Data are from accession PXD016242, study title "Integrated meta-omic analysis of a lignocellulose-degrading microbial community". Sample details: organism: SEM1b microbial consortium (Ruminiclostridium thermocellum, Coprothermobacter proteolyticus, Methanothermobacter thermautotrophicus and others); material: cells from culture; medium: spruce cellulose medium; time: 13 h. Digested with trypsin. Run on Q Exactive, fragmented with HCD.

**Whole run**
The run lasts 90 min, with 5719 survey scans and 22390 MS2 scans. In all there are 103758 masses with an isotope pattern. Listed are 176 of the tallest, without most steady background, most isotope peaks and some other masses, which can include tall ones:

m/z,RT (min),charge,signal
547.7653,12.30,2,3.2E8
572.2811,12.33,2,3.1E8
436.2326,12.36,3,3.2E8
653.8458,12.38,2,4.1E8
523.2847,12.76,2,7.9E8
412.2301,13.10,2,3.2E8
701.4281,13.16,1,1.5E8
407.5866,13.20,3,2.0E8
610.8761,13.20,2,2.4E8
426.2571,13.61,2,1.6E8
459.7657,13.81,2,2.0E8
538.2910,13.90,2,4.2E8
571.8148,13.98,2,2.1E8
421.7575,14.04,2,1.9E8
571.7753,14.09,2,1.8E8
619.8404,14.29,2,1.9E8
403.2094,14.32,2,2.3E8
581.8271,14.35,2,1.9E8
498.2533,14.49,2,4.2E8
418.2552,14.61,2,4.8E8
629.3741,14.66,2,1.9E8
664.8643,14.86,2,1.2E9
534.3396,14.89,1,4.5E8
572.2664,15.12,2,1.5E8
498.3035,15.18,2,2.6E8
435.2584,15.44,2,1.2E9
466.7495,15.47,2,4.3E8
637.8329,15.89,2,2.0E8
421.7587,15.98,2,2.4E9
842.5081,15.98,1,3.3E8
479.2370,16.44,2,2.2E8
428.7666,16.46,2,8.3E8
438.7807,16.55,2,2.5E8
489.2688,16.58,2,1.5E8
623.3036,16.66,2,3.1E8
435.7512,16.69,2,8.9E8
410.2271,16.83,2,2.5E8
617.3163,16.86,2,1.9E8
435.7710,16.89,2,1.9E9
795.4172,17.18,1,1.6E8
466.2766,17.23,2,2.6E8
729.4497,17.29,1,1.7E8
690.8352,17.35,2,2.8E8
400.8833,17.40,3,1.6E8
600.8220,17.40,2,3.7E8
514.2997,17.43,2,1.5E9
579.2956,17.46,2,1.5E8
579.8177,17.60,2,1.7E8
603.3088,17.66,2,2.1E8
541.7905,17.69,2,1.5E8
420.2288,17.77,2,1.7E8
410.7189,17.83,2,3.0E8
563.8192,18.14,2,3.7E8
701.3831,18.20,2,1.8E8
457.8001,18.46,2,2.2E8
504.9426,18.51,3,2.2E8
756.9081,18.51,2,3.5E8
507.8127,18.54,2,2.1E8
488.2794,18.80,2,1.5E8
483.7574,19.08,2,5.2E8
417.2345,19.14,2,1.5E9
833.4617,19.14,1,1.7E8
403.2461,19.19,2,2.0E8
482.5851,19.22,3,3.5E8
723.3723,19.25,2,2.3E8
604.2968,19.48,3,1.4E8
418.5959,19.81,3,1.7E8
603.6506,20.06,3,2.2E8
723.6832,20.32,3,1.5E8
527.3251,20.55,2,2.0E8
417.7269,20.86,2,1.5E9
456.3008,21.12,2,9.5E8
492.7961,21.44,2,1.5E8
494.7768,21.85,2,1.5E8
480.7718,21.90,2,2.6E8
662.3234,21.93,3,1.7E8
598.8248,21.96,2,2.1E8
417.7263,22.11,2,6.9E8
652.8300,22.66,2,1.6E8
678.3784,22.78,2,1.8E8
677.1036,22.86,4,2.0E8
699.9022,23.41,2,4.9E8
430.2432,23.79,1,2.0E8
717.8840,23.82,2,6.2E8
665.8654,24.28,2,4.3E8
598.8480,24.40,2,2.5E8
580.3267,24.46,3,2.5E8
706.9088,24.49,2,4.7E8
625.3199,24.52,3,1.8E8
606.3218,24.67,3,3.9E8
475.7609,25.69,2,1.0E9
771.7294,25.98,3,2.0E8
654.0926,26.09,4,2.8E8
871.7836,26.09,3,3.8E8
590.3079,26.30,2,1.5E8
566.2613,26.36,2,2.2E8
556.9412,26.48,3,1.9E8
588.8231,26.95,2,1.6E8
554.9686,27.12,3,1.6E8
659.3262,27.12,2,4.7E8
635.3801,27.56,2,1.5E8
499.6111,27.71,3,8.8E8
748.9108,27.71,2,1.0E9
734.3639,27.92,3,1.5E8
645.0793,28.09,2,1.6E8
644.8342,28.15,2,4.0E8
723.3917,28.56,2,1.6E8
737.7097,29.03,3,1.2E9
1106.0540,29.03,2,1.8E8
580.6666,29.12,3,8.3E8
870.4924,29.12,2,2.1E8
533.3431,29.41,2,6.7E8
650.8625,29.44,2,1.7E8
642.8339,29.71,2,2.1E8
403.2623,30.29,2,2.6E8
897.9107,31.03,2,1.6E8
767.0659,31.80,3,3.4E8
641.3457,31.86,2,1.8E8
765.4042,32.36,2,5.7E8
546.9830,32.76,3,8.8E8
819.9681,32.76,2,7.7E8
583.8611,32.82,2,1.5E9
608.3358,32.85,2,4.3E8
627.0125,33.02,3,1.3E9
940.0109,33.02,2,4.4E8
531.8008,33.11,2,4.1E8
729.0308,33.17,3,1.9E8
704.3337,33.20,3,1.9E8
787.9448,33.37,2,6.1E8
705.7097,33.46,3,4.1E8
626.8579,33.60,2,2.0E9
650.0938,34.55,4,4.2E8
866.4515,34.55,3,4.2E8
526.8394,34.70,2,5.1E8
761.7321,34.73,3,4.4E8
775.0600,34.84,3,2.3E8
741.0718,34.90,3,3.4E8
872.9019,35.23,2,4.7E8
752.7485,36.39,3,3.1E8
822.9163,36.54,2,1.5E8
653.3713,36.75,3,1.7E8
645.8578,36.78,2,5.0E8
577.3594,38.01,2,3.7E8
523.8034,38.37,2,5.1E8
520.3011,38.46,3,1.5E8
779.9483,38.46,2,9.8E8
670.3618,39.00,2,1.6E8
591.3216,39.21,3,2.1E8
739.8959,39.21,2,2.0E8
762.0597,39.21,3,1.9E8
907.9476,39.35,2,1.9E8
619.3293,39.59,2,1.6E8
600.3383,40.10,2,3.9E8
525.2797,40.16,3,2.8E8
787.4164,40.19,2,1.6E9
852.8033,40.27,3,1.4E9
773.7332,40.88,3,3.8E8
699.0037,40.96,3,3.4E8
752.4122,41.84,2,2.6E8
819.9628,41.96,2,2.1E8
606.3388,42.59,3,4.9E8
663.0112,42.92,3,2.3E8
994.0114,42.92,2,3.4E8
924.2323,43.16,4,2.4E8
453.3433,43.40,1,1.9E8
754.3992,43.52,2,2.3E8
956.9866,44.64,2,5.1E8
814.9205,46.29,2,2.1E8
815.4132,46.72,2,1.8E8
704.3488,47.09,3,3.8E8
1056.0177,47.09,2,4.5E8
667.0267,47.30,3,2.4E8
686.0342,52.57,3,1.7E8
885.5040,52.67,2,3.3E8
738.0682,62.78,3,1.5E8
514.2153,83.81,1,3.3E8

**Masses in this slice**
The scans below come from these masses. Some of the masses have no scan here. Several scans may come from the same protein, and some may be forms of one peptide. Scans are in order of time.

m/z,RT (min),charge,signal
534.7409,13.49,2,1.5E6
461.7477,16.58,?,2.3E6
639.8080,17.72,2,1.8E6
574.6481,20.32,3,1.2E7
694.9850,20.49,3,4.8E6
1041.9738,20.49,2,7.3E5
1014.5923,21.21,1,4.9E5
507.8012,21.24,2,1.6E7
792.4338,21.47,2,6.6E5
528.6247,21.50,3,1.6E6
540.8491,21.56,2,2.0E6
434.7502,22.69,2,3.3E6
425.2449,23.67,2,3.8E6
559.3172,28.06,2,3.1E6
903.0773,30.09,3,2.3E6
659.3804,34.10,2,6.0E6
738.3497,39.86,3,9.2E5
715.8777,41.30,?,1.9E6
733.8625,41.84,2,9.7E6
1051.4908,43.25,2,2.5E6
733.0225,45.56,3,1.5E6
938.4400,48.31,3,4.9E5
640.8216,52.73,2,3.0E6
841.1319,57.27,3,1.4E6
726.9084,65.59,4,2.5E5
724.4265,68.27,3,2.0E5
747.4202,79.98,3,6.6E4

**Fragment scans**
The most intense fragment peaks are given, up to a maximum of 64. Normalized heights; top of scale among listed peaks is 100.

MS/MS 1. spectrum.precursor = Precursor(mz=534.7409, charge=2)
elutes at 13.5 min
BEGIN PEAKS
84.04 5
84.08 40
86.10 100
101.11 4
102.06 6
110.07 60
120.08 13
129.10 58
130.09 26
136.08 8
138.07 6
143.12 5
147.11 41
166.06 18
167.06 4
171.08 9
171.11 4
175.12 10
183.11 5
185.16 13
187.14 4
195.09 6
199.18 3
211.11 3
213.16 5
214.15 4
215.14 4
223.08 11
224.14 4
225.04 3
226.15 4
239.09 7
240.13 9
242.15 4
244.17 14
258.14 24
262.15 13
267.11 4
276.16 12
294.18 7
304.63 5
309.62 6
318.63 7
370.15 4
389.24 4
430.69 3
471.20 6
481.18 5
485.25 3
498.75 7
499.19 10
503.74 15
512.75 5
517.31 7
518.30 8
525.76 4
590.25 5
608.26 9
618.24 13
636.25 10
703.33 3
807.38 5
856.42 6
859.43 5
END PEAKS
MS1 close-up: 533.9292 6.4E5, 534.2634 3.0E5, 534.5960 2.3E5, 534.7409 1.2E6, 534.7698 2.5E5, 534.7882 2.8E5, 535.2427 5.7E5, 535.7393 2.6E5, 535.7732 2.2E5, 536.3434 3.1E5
Match: no peptide assigned

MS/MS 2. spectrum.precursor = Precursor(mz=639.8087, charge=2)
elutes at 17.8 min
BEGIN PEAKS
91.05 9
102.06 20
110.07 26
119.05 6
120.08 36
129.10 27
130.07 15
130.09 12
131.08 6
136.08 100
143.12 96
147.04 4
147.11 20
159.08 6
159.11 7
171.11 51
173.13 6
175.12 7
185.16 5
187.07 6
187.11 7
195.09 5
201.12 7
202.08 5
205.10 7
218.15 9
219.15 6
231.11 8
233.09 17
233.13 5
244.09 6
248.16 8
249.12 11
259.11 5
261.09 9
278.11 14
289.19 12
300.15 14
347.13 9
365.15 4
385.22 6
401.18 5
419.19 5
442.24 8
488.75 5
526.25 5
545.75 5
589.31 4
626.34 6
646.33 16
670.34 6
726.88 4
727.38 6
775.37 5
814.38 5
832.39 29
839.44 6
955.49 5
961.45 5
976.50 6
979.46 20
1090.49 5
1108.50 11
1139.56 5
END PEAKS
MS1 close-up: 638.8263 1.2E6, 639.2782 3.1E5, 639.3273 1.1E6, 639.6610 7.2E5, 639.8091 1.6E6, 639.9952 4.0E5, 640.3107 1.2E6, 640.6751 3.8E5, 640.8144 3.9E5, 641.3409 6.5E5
Match: GIEFGEGFGHTK
Est. probability: 99%
Protein: Chorismate synthase (aroC, A3DDD8, Acetivibrio thermocellus)
Annotated peaks: y1 147.11, y2 248.16, y3 385.22, y4 442.24, y5 589.31, y6 646.33, y7 775.37, y8 832.39, y9 979.46, y10 1108.50, b2 171.11, b3 300.15, y1-H2O 129.10, y1-NH3 130.09, y8-H2O 814.38, y9-H2O 961.45, y10-H2O 1090.49, y10-H2O^2 545.75, a2 143.12, internal-GE-CO 159.08, internal-GE 187.07, internal-GH 195.09, internal-FG 205.10, internal-GEG 244.09, immonium E 102.06, immonium H 110.07, immonium F 120.08

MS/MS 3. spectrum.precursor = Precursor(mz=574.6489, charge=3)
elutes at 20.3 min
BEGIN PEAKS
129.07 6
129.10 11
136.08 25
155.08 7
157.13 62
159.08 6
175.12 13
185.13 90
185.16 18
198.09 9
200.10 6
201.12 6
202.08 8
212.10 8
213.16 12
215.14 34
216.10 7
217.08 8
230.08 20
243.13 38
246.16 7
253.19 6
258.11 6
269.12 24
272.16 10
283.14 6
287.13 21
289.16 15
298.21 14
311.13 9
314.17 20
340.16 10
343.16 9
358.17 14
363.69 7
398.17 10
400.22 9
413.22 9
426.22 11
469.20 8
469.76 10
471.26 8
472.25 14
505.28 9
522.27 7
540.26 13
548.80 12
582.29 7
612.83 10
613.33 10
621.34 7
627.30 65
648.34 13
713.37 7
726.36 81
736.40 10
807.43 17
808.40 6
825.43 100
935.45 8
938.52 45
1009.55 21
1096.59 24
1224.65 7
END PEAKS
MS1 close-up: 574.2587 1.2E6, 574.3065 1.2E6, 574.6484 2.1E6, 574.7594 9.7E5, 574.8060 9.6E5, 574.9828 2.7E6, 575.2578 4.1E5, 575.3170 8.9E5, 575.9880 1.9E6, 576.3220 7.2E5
Match: none found

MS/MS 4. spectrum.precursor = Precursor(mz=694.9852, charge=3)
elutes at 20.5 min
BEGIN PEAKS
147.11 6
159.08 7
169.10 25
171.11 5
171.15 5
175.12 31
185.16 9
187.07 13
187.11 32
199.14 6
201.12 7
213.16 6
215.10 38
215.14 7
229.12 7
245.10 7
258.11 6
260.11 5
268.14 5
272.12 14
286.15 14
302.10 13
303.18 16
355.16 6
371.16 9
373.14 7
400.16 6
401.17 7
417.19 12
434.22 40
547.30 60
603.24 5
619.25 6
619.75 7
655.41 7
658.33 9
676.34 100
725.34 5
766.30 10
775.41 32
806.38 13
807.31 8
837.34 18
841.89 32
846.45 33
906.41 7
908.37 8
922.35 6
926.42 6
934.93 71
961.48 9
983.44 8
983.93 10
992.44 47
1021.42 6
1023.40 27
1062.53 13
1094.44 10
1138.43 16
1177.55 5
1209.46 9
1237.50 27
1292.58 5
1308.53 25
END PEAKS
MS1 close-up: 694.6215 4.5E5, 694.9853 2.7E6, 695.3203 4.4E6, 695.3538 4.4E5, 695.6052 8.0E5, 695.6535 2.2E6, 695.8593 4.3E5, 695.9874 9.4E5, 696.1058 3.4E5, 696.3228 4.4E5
Match: VDGEAYRDDTDAVEIMQR
Est. probability: 99%
Protein: Methyl-coenzyme M reductase I subunit gamma (mcrG, O27233, Methanothermobacter thermautotrophicus)
Annotated peaks: y1 175.12, y2 303.18, y3 434.22, y4 547.30, y5 676.34, y6 775.41, y7 846.45, y8 961.48, y9 1062.53, y10 1177.55, y11 1292.58, y13^2 806.38, y14^2 841.89, y16^2 934.93, y17^2 992.44, b2 215.10, b3 272.12, b4 401.17, b9 1021.42, b11 1237.50, b11^2 619.25, b12 1308.53, y2-NH3 286.15, y3-NH3 417.19, y5-H2O 658.33, y17-H2O^2 983.44, y17-NH3^2 983.93, a2 187.11, internal-GE-CO 159.08, internal-AV 171.11, internal-GE 187.07, internal-VE-CO 201.12, internal-VE 229.12, internal-GEA 258.11, internal-MQ 260.11, internal-DGE 302.10, internal-DGEA 373.14, b11^2 M+1 619.75

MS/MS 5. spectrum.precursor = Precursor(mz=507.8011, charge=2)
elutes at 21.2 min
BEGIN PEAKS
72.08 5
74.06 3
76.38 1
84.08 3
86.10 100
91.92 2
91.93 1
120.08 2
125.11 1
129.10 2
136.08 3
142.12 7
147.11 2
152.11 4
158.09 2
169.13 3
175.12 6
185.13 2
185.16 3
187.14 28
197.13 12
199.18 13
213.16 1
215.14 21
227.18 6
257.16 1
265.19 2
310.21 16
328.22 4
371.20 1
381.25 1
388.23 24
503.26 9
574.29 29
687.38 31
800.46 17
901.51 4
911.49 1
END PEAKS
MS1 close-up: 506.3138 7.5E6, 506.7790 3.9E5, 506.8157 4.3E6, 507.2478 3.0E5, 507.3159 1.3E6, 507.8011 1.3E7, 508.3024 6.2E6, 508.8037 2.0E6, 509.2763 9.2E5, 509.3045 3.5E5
Match: ITILADGGVR
Est. probability: 99%
Protein: L-lactate oxidase (TEPIRE1_1937, F4LXJ9, Tepidanaerobacter acetatoxydans)
Annotated peaks: y1 175.12, y4 388.23, y5 503.26, y6 574.29, y7 687.38, y8 800.46, y9 901.51, b2 215.14, b3 328.22, y1-NH3 158.09, y2-NH3 257.16, y4-NH3 371.20, b2-H2O 197.13, b3-H2O 310.21, a2 187.14, internal-LA 185.13, internal-IL-CO 199.18, internal-IL 227.18, immonium V 72.08, immonium T 74.06, immonium L/I 86.10

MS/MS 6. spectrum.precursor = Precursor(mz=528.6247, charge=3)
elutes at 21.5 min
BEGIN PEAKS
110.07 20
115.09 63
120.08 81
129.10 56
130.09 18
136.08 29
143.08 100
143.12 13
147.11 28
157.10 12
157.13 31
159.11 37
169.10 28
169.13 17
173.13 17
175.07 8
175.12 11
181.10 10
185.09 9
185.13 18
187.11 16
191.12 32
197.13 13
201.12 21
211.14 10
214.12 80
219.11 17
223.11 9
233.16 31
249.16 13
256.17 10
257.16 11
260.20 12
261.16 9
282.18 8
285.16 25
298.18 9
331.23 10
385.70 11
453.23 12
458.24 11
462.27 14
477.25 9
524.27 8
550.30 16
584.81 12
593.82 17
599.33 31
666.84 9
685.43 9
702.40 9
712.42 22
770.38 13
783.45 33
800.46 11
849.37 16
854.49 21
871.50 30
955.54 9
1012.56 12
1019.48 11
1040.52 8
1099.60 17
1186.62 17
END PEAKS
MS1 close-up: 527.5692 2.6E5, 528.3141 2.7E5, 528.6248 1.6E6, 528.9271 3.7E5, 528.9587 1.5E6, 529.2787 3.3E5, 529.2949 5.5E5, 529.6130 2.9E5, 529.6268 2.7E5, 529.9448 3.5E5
Match: AAAALSSGTAAIHMALK
Est. probability: 99%
Protein: Glutamine--scyllo-inositol transaminase (Cthe_2345, A3DHW8, Acetivibrio thermocellus)
Annotated peaks: y1 147.11, y2 260.20, y3 331.23, y4 462.27, y5 599.33, y6 712.42, y7 783.45, y8 854.49, y9 955.54, y10 1012.56, y11 1099.60, y11^2 550.30, y12 1186.62, y12^2 593.82, b2 143.08, b3 214.12, b4 285.16, y1-H2O 129.10, y1-NH3 130.09, y12-H2O^2 584.81, a2 115.09, a4 257.16, internal-AL-CO 157.13, internal-LS-CO 173.13, internal-SS 175.07, internal-AL 185.13, internal-LS 201.12, internal-AAL 256.17, internal-AIHM 453.23, immonium H 110.07

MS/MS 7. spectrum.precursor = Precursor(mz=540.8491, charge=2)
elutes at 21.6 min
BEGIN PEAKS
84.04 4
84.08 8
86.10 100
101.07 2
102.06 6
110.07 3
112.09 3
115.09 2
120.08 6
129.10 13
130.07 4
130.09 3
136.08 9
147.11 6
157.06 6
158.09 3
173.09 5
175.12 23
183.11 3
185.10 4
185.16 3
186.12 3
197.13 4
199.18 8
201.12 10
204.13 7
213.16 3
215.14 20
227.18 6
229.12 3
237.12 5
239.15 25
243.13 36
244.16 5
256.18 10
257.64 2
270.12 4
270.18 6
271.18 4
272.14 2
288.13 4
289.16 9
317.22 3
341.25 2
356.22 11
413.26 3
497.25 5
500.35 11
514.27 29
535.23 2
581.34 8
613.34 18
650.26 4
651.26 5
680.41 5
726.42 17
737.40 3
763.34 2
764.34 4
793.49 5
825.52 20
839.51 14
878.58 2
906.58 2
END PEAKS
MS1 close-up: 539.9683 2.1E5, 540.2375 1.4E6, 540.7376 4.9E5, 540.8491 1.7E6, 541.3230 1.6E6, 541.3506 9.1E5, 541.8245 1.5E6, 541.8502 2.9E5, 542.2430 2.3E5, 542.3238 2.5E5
Match: VRPLDVIIR
Est. probability: 99%
Protein: Glutamine--scyllo-inositol transaminase (Cthe_2345, A3DHW8, Acetivibrio thermocellus)
Annotated peaks: y1 175.12, y4 500.35, y7 825.52, y7^2 413.26, b2 256.18, b5 581.34, b6 680.41, b7 793.49, b8 906.58, y1-NH3 158.09, y2-NH3 271.18, b2-NH3 239.15, a8 878.58, internal-VI-CO 185.16, internal-II-CO 199.18, internal-LD-CO 201.12, internal-VI 213.16, internal-II 227.18, internal-LD 229.12, immonium L/I 86.10, immonium R-NH3 112.09

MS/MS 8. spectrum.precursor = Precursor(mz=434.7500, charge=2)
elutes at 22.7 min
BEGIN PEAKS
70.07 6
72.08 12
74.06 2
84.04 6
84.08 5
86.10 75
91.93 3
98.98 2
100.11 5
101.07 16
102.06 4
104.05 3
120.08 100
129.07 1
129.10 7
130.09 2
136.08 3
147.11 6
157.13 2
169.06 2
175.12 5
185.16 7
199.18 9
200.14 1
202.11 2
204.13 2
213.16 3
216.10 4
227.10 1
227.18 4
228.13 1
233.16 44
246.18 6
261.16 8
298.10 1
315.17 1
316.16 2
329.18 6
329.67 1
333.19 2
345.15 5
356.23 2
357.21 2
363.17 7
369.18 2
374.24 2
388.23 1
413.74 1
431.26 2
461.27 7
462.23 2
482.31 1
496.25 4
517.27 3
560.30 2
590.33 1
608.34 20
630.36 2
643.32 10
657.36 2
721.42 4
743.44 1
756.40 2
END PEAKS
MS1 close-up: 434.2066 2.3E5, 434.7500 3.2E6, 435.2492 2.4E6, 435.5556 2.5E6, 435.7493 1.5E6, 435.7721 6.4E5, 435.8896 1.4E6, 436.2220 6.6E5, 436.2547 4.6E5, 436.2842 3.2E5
Match: FITVFGGK
Est. probability: 85%
Protein: Uncharacterized protein (DNK57_02020, A0A842YKX2, Methanothermobacter thermautotrophicus)
Annotated peaks: y1 147.11, y2 204.13, y7 721.42, b2 261.16, b4 461.27, b5 608.34, y1-H2O 129.10, y1-NH3 130.09, b5-H2O 590.33, a2 233.16, immonium V 72.08, immonium T 74.06, immonium K-NH3 84.08, immonium L/I 86.10, immonium F 120.08

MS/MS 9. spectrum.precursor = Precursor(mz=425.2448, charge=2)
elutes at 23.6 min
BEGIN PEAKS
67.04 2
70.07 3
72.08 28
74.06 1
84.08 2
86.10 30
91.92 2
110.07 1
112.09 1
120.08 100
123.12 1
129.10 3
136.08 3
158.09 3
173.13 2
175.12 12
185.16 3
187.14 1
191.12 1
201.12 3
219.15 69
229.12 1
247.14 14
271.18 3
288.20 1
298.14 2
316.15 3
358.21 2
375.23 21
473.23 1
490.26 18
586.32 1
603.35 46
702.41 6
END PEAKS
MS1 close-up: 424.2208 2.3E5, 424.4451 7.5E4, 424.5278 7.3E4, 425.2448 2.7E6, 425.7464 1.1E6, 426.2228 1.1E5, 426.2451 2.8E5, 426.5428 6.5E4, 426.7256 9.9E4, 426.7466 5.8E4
Match: FVIDSLR
Est. probability: 99%
Protein: Phosphatidylglycerol--prolipoprotein diacylglyceryl transferase (lgt, L7VQT4, Thermoclostridium stercorarium)
Annotated peaks: y1 175.12, y2 288.20, y3 375.23, y4 490.26, y5 603.35, y6 702.41, b2 247.14, y1-NH3 158.09, y2-NH3 271.18, y3-NH3 358.21, y4-NH3 473.23, y5-NH3 586.32, a2 219.15, internal-SL-CO 173.13, internal-SL 201.12, internal-ID 229.12, internal-IDS-H2O 298.14, internal-IDS 316.15, immonium V 72.08, immonium L/I 86.10, immonium R-NH3 112.09, immonium F 120.08

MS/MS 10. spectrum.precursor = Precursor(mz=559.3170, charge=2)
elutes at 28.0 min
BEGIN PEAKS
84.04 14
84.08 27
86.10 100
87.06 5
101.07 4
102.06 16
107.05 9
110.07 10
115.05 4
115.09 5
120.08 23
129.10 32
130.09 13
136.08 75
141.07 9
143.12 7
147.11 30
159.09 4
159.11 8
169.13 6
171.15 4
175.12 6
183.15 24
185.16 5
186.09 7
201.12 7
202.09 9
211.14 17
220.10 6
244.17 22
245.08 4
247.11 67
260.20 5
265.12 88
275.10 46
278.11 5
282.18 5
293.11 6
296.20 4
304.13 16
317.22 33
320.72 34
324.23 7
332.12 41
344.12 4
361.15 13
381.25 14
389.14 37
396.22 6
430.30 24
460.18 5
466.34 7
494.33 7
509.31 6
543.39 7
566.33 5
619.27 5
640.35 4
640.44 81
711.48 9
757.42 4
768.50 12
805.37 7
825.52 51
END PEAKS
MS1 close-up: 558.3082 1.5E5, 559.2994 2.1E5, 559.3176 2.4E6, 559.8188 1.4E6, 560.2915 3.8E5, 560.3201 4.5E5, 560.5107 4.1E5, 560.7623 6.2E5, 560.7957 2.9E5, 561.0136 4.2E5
Match: EYGGAPLLGLK
Est. probability: 99%
Protein: Phosphate acyltransferase (plsX, A0A1H2YQ55, Tepidimicrobium xylanilyticum)
Annotated peaks: y1 147.11, y2 260.20, y3 317.22, y4 430.30, y5 543.39, y6 640.44, y6^2 320.72, y7 711.48, y8 768.50, y9 825.52, b2 293.11, y1-H2O 129.10, y1-NH3 130.09, b2-H2O 275.10, b3-H2O 332.12, b4-H2O 389.14, b5-H2O 460.18, a1 102.06, a2 265.12, internal-GG-CO 87.06, internal-GG 115.05, internal-PL-CO 183.15, internal-GGA 186.09, internal-PL 211.14, internal-YGG 278.11, internal-APL 282.18, internal-PLL 324.23, internal-PLLG 381.25, internal-PLLGL 494.33, immonium E-H2O 84.04, immonium K-NH3 84.08, immonium L/I 86.10, immonium Y 136.08

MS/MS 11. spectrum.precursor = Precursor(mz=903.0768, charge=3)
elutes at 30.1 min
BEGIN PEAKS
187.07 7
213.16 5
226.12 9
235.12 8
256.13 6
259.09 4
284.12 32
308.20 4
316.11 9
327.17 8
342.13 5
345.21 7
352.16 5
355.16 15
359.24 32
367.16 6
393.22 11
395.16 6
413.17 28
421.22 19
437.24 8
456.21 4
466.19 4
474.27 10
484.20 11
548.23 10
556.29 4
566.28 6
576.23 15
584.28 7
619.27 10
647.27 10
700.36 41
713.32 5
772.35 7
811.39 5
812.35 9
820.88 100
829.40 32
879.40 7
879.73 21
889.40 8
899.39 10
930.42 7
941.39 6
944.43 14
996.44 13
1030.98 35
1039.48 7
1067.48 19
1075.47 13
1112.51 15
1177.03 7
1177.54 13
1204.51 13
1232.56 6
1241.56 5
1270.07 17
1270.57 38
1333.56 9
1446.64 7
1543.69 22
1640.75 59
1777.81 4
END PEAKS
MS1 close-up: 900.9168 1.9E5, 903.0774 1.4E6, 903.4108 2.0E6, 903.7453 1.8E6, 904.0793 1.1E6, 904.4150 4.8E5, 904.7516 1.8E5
Match: APGEEYPSVHPPLEEMDEPEDAIR
Est. probability: 99%
Protein: Methyl-coenzyme M reductase I subunit gamma (mcrG, O27233, Methanothermobacter thermautotrophicus)
Annotated peaks: y3 359.24, y4 474.27, y6 700.36, y7 829.40, y8 944.43, y9 1075.47, y10 1204.51, y11 1333.56, y12 1446.64, y13 1543.69, y13^2 772.35, y14 1640.75, y14^2 820.88, y15 1777.81, y15^2 889.40, y18^2 1030.98, y19^2 1112.51, y20^2 1177.03, y21^2 1241.56, y22^2 1270.07, y23^3 879.40, b3 226.12, b4 355.16, b5 484.20, b6 647.27, b9 930.42, b10 1067.48, y7-H2O 811.39, y21-H2O^2 1232.56, b5-H2O 466.19, a4 327.17, a5 456.21, a6 619.27, a10 1039.48, internal-GE 187.07, internal-HP 235.12, internal-EE 259.09, internal-PGE 284.12, internal-PPL 308.20, internal-GEE 316.11, internal-DEP 342.13, internal-PGEE 413.17, internal-PSVH 421.22, internal-PPLE 437.24, internal-PPLEE 566.28, internal-PGEEY 576.23, y20^2 M+1 1177.54, y22^2 M+1 1270.57

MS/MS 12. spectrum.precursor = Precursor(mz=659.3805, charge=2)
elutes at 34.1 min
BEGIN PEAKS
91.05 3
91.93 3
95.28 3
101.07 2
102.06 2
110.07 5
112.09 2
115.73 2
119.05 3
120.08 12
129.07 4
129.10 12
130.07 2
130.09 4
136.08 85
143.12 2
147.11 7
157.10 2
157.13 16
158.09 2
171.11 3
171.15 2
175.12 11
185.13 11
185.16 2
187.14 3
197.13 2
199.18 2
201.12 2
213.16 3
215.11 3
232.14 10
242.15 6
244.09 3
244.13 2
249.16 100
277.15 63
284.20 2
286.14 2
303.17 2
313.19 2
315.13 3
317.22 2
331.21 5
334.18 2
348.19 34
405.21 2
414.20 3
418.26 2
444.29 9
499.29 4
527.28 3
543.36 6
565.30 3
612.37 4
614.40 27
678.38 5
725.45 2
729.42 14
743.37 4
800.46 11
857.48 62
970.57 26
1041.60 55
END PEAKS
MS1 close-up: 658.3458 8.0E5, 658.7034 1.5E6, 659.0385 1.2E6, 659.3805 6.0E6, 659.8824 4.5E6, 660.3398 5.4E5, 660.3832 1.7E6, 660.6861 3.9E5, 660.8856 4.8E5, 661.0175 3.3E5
Match: YLALGADAVLVGR
Est. probability: 99%
Protein: L-lactate oxidase (TEPIRE1_1937, F4LXJ9, Tepidanaerobacter acetatoxydans)
Annotated peaks: y1 175.12, y2 232.14, y3 331.21, y4 444.29, y5 543.36, y6 614.40, y7 729.42, y8 800.46, y9 857.48, y10 970.57, y11 1041.60, b2 277.15, b3 348.19, y1-NH3 158.09, y2-NH3 215.11, a2 249.16, internal-GA-CO 101.07, internal-GA 129.07, internal-VG-CO 129.10, internal-LG-CO 143.12, internal-VG 157.10, internal-LA-CO 157.13, internal-LG 171.11, internal-LA 185.13, internal-VL-CO 185.16, internal-VL 213.16, internal-ALG 242.15, internal-GAD 244.09, internal-AVL 284.20, internal-DAV 286.14, internal-ALGA 313.19, internal-GADA 315.13, immonium R-NH3 112.09, immonium Y 136.08

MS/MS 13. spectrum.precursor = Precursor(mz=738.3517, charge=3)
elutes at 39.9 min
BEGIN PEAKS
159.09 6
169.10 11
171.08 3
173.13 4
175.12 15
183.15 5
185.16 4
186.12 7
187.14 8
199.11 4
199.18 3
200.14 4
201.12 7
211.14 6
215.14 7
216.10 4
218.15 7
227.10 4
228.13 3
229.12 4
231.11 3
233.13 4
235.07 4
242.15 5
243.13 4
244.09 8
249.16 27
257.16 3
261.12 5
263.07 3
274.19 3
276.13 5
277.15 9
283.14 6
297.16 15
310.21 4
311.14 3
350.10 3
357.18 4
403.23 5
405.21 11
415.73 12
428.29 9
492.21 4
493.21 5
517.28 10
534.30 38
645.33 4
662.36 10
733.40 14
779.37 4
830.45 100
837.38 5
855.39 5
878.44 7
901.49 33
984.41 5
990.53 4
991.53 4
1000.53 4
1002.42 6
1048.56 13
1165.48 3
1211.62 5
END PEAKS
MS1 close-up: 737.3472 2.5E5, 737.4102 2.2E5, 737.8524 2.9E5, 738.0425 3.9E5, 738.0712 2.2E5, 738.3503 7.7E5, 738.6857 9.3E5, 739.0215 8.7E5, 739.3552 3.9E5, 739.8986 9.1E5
Match: YIQFTDSM[Oxidation]YFAPAQPYVR
Est. probability: 99%
Protein: Methyl-coenzyme M reductase I subunit gamma (mcrG, O27233, Methanothermobacter thermautotrophicus)
Annotated peaks: y1 175.12, y2 274.19, y4 534.30, y5 662.36, y6 733.40, y7 830.45, y7^2 415.73, y8 901.49, y9 1048.56, y10 1211.62, b2 277.15, b3 405.21, b7 855.39, b8 1002.42, b9 1165.48, y2-NH3 257.16, y4-NH3 517.28, y5-NH3 645.33, b7-H2O 837.38, b8-H2O 984.41, a2 249.16, internal-AP 169.10, internal-PY-CO 233.13, internal-SM[Oxidation] 235.07, internal-IQ 242.15, internal-PY 261.12, internal-QF 276.13, internal-YF-CO 283.14, internal-PAQ 297.16, internal-YF 311.14, internal-DSM[Oxidation] 350.10, internal-QFTD 492.21

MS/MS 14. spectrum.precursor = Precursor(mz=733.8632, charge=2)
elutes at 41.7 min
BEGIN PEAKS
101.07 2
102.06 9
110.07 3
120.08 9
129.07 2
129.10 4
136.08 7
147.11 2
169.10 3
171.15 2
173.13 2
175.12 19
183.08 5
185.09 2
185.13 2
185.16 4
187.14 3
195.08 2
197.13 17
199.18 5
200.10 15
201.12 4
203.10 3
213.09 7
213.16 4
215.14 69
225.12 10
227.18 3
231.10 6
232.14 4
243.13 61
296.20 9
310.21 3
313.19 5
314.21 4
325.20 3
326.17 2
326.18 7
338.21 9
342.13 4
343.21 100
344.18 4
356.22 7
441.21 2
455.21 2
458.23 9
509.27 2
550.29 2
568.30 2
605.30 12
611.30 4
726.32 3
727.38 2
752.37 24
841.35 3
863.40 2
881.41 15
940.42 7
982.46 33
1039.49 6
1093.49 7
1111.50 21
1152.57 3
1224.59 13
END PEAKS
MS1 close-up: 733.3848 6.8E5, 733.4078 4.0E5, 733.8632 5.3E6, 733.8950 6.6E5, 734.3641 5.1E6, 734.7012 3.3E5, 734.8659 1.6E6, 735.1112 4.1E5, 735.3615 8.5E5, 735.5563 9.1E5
Match: ELLETEFFDPAR
Est. probability: 99%
Protein: Methyl-coenzyme M reductase I subunit gamma (mcrG, O27233, Methanothermobacter thermautotrophicus)
Annotated peaks: y1 175.12, y3 343.21, y4 458.23, y5 605.30, y6 752.37, y7 881.41, y7^2 441.21, y8 982.46, y9 1111.50, y10 1224.59, b2 243.13, b3 356.22, y3-H2O 325.20, y3-NH3 326.18, y7-H2O 863.40, y9-H2O 1093.49, b2-H2O 225.12, b3-H2O 338.21, b5-H2O 568.30, a1 102.06, a2 215.14, internal-PA 169.10, internal-DP-CO 185.09, internal-LL-CO 199.18, internal-ET-CO 203.10, internal-DP 213.09, internal-LL 227.18, internal-ET 231.10, internal-LET 344.18, immonium F 120.08

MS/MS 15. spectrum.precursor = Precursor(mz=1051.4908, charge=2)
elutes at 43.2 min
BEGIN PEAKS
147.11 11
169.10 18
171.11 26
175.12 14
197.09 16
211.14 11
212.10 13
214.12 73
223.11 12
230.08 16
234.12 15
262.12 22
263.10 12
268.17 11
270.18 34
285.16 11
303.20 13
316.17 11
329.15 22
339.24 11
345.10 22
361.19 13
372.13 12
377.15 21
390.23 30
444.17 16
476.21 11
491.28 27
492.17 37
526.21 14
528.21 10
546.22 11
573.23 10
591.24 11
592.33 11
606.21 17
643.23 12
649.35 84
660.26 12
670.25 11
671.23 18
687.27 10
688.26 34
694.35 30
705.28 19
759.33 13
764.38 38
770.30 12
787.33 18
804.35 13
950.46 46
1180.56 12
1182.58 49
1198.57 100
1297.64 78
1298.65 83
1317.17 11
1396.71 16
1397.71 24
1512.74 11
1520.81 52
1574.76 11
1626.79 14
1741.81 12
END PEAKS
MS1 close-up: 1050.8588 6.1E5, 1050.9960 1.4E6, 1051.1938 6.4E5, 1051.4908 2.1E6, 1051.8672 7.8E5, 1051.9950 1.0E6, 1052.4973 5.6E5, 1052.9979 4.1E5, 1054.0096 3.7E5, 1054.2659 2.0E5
Match: no confident match

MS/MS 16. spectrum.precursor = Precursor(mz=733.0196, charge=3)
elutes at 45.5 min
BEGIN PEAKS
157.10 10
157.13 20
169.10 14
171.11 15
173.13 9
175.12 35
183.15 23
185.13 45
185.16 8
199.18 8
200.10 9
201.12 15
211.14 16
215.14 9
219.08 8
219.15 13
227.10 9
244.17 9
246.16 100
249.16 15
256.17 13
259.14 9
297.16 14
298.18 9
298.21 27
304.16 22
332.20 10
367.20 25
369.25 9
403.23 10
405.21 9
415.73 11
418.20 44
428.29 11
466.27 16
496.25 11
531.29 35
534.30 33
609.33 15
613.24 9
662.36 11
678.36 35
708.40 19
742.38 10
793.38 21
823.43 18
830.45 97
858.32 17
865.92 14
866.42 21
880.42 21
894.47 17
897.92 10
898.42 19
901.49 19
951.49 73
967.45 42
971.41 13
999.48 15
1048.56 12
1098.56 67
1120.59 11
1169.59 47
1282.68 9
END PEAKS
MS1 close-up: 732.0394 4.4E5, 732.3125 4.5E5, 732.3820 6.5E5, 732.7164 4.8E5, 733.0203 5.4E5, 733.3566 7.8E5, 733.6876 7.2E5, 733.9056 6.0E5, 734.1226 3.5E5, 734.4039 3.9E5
Compared with scan 13, the neutral mass is about 16.00 Da lighter. Recurring here: that scan's b3, y1, y4, y5, y7, y7^2, y8 and y9.
Match: YIQFTDSMYFAPAQPYVR
Est. probability: 90%
Protein: Methyl-coenzyme M reductase I subunit gamma (mcrG, O27233, Methanothermobacter thermautotrophicus)
Annotated peaks: y1 175.12, y4 534.30, y5 662.36, y7 830.45, y7^2 415.73, y8 901.49, y9 1048.56, b3 405.21, b2-H2O 259.14, a2 249.16, internal-PAQ 297.16

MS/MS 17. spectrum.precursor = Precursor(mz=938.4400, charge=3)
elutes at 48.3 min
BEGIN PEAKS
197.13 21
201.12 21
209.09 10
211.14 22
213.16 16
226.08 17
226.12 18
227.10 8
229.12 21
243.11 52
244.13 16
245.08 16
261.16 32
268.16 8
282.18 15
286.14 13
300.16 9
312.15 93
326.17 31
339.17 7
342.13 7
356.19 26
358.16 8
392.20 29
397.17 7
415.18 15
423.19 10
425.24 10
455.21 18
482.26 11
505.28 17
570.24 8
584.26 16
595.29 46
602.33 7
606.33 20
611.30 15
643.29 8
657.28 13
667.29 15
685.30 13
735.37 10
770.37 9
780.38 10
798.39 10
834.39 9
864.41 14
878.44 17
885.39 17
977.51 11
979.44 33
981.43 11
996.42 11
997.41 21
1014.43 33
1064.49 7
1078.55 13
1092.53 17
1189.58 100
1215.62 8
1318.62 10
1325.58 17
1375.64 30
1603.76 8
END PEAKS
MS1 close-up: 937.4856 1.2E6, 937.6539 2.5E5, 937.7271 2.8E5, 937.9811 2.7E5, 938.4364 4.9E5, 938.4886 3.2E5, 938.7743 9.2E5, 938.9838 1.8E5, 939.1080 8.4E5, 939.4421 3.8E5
Match: NQIGDELDEPVDLGEPLDEETLMNK
Est. probability: 99%
Protein: Methyl-coenzyme M reductase I subunit gamma (mcrG, O27233, Methanothermobacter thermautotrophicus)
Annotated peaks: y2 261.16, y3 392.20, y4 505.28, y5 606.33, y6 735.37, y7 864.41, y8 979.44, y9 1092.53, y10 1189.58, y10^2 595.29, y11 1318.62, y12 1375.64, y14 1603.76, b2 243.11, b3 356.19, b6 657.28, b7 770.37, b8 885.39, b9 1014.43, b12 1325.58, y2-NH3 244.13, b2-NH3 226.08, b3-NH3 339.17, b9-H2O 996.42, b9-NH3 997.41, internal-PV 197.13, internal-LD-CO 201.12, internal-EP-H2O 209.09, internal-PL 211.14, internal-EP 227.10, internal-LD 229.12, internal-DE 245.08, internal-IGD 286.14, internal-LGE 300.16, internal-PVD 312.15, internal-EPV 326.17, internal-DEP 342.13, internal-DEL 358.16, internal-IGDE 415.18, internal-PVDL 425.24, internal-LDEP 455.21, internal-PVDLG 482.26, internal-PLDEE 584.26, internal-PVDLGE 611.30, internal-PLDEET 685.30

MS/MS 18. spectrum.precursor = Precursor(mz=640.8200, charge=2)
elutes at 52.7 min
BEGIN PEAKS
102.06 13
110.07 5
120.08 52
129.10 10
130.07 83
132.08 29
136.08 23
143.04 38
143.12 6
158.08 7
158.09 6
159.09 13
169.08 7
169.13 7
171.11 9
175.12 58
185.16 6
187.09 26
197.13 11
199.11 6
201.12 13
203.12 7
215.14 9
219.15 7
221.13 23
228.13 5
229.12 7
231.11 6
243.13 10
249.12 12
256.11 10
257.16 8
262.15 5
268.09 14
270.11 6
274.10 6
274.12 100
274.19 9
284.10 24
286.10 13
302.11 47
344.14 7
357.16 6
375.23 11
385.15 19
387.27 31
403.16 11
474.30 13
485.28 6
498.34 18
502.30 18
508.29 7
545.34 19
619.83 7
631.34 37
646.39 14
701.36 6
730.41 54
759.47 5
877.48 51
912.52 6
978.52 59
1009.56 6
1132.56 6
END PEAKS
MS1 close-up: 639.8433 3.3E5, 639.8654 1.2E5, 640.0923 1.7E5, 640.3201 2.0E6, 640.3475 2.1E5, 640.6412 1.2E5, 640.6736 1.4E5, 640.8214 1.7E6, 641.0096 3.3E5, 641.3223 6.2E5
Match: no peptide assigned

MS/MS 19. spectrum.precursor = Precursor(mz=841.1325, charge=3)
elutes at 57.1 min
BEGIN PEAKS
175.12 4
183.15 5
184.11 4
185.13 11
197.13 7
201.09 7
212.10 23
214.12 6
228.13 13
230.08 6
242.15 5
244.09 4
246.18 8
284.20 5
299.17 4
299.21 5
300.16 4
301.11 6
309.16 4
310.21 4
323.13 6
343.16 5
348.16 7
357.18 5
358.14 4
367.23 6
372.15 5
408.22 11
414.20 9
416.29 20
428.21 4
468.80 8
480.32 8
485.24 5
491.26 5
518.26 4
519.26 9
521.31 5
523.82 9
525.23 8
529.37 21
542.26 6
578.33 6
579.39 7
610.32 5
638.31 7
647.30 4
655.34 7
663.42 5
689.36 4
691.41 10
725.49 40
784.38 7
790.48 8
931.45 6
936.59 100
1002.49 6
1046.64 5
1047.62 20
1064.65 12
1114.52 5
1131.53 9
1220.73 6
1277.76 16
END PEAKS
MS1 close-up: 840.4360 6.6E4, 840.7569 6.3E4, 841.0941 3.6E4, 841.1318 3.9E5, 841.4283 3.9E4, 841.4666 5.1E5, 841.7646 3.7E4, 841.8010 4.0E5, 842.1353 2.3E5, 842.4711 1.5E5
Match: no confident match

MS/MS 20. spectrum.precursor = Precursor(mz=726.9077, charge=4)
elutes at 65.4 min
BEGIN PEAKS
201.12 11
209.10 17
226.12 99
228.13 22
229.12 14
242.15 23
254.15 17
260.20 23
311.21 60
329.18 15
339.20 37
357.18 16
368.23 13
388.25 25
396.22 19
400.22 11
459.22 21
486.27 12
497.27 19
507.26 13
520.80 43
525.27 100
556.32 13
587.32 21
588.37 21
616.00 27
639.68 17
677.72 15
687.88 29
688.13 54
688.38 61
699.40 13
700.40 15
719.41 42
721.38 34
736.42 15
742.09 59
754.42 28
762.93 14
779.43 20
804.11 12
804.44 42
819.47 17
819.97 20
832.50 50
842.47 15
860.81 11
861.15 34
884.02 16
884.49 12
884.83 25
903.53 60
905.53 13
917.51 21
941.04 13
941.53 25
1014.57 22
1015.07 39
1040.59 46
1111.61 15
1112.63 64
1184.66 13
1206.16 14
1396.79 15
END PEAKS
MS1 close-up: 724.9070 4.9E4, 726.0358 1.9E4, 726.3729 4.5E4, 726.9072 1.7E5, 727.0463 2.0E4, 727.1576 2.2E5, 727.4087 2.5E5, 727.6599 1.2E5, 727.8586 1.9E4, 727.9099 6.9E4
Match: GVPAGLGEPVFDKLQATLAHALMSIGAIK
Est. probability: 99%
Protein: Chorismate synthase (aroC, A3DDD8, Acetivibrio thermocellus)
Annotated peaks: y2 260.20, y4 388.25, y6 588.37, y7 719.41, y8 832.50, y9 903.53, y10 1040.59, y10^2 520.80, y11 1111.61, y11^2 556.32, y14 1396.79, y15^2 762.93, y16^2 819.47, y18^2 941.04, y19^2 1014.57, y21^2 1112.63, y21^3 742.09, y23^3 804.11, y25^3 860.81, y26^3 884.49, y27^4 687.88, b3 254.15, y15-NH3^2 754.42, internal-PAG 226.12, internal-GLG 228.13, internal-AGL 242.15, internal-SIGA 329.18, internal-PAGL 339.20, internal-GLGE 357.18, internal-PAGLG 396.22, internal-PVFD 459.22, internal-PAGLGE 525.27, internal-PVFDK 587.32, internal-PVFDKL 700.40, y27^4 M+1 688.13, y27^4 M+2 688.38, y16^2 M+1 819.97, y25^3 M+1 861.15, y26^3 M+1 884.83, y18^2 M+1 941.53, y19^2 M+1 1015.07

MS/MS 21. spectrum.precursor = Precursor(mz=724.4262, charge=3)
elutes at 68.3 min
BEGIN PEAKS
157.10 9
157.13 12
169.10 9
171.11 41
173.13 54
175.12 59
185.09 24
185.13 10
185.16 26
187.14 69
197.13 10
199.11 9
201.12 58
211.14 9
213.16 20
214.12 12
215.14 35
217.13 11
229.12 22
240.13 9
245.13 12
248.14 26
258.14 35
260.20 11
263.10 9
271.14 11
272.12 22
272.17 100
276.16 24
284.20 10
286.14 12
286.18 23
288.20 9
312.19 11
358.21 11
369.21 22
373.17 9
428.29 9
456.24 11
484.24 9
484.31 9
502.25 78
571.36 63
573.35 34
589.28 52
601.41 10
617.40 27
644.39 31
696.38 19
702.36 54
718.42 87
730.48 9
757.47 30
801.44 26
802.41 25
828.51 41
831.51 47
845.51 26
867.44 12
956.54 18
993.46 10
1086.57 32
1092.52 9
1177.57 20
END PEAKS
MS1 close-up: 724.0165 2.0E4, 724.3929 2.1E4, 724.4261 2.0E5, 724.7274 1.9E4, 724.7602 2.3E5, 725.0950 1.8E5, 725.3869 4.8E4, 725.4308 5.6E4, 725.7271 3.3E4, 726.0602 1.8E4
Match: unassigned
A peptide near this m/z would explain some peaks: VNGFIAEALAVGDLVLSPEEK, charge 3, m/z 724.40; its peaks: b2 214.12, b3 271.14, y2 276.16, y4 502.25, y5 589.28, y6 702.36, y7 801.44, b8 802.41, y10 1086.57

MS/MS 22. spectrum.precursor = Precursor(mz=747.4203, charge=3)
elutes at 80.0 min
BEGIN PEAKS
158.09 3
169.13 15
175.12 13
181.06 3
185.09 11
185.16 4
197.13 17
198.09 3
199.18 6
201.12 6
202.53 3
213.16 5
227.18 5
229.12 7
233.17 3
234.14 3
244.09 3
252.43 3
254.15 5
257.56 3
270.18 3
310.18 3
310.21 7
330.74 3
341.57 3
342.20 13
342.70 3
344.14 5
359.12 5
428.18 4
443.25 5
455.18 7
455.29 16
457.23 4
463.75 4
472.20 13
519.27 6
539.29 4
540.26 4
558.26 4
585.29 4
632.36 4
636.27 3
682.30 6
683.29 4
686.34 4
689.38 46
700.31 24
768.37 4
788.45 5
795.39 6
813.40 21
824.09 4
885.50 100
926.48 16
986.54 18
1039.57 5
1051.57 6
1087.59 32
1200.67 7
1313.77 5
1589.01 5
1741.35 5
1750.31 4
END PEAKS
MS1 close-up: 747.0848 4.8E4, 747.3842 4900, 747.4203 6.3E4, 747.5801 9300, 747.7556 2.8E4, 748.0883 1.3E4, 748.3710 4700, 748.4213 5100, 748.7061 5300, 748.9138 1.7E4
Match: QDDLIDLILITTPVGIIC[Carbamidomethyl]AR at M+1
Est. probability: 99%
Protein: Phosphatidylglycerol--prolipoprotein diacylglyceryl transferase (lgt, L7VQT4, Thermoclostridium stercorarium)
Annotated peaks: y1 175.12, y4 519.27, y5 632.36, y6 689.38, y7 788.45, y8 885.50, y8^2 443.25, y9 986.54, y10 1087.59, y11 1200.67, y12 1313.77, b2 244.09, b3 359.12, b4 472.20, b5 585.29, b6 700.31, b7 813.40, b8 926.48, b9 1039.57, y1-NH3 158.09, b4-NH3 455.18, b6-H2O 682.30, b6-NH3 683.29, b7-H2O 795.39, internal-PV-CO 169.13, internal-PV 197.13, internal-LI-CO 199.18, internal-DL-CO 201.12, internal-LI 227.18, internal-DL 229.12, internal-PVG 254.15, internal-VGI 270.18, internal-DLI 342.20, internal-DDL 344.14, internal-LIDL 455.29, internal-DDLI 457.23

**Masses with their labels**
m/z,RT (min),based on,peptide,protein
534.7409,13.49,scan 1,unknown,-
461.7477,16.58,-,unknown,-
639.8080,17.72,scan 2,GIEFGEGFGHTK,aroC
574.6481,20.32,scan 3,unknown,-
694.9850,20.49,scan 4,VDGEAYRDDTDAVEIMQR,mcrG
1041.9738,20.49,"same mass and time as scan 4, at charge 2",VDGEAYRDDTDAVEIMQR,mcrG
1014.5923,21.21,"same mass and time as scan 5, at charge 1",ITILADGGVR,L-lactate oxidase (F4LXJ9)
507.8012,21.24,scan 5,ITILADGGVR,L-lactate oxidase (F4LXJ9)
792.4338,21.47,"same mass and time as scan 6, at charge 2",AAAALSSGTAAIHMALK,Glutamine--scyllo-inositol transaminase (A3DHW8)
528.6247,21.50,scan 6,AAAALSSGTAAIHMALK,Glutamine--scyllo-inositol transaminase (A3DHW8)
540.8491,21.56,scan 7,VRPLDVIIR,Glutamine--scyllo-inositol transaminase (A3DHW8)
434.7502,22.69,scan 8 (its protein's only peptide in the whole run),FITVFGGK,Uncharacterized protein (A0A842YKX2) (rests on one peptide)
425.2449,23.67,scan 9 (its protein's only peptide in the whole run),FVIDSLR,lgt (rests on one peptide)
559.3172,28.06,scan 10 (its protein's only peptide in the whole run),EYGGAPLLGLK,plsX (rests on one peptide)
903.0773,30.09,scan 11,APGEEYPSVHPPLEEMDEPEDAIR,mcrG
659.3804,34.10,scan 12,YLALGADAVLVGR,L-lactate oxidase (F4LXJ9)
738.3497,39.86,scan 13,YIQFTDSM[Oxidation]YFAPAQPYVR,mcrG
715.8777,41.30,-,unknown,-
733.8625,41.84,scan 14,ELLETEFFDPAR,mcrG
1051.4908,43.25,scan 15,unknown,-
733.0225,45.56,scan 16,YIQFTDSMYFAPAQPYVR,mcrG
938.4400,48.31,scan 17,NQIGDELDEPVDLGEPLDEETLMNK,mcrG
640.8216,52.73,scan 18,unknown,-
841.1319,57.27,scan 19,unknown,-
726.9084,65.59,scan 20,GVPAGLGEPVFDKLQATLAHALMSIGAIK,aroC
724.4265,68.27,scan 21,unknown,-
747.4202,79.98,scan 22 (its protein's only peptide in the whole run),QDDLIDLILITTPVGIIC[Carbamidomethyl]AR at M+1,lgt (rests on one peptide)

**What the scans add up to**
- Scans 2 and 20: 2 peptides of Chorismate synthase (aroC, A3DDD8, Acetivibrio thermocellus). These scans cover residues 236-276 of its 394 residues.
- Scans 4, 11, 13, 14, 16 and 17: 5 peptides of Methyl-coenzyme M reductase I subunit gamma (mcrG, O27233, Methanothermobacter thermautotrophicus). These scans cover residues 44-67, 84-101, 136-147, 189-213 and 219-236 of its 249 residues.
- Scans 5 and 12: 2 peptides of L-lactate oxidase (TEPIRE1_1937, F4LXJ9, Tepidanaerobacter acetatoxydans). These scans cover residues 262-271 and 279-291 of its 337 residues.
- Scans 6 and 7: 2 peptides of Glutamine--scyllo-inositol transaminase (Cthe_2345, A3DHW8, Acetivibrio thermocellus). These scans cover residues 65-81 and 309-317 of its 382 residues.
- Scans 9 and 22: 2 peptides of Phosphatidylglycerol--prolipoprotein diacylglyceryl transferase (lgt, L7VQT4, Thermoclostridium stercorarium). These scans cover residues 56-75 and 233-239 of its 349 residues.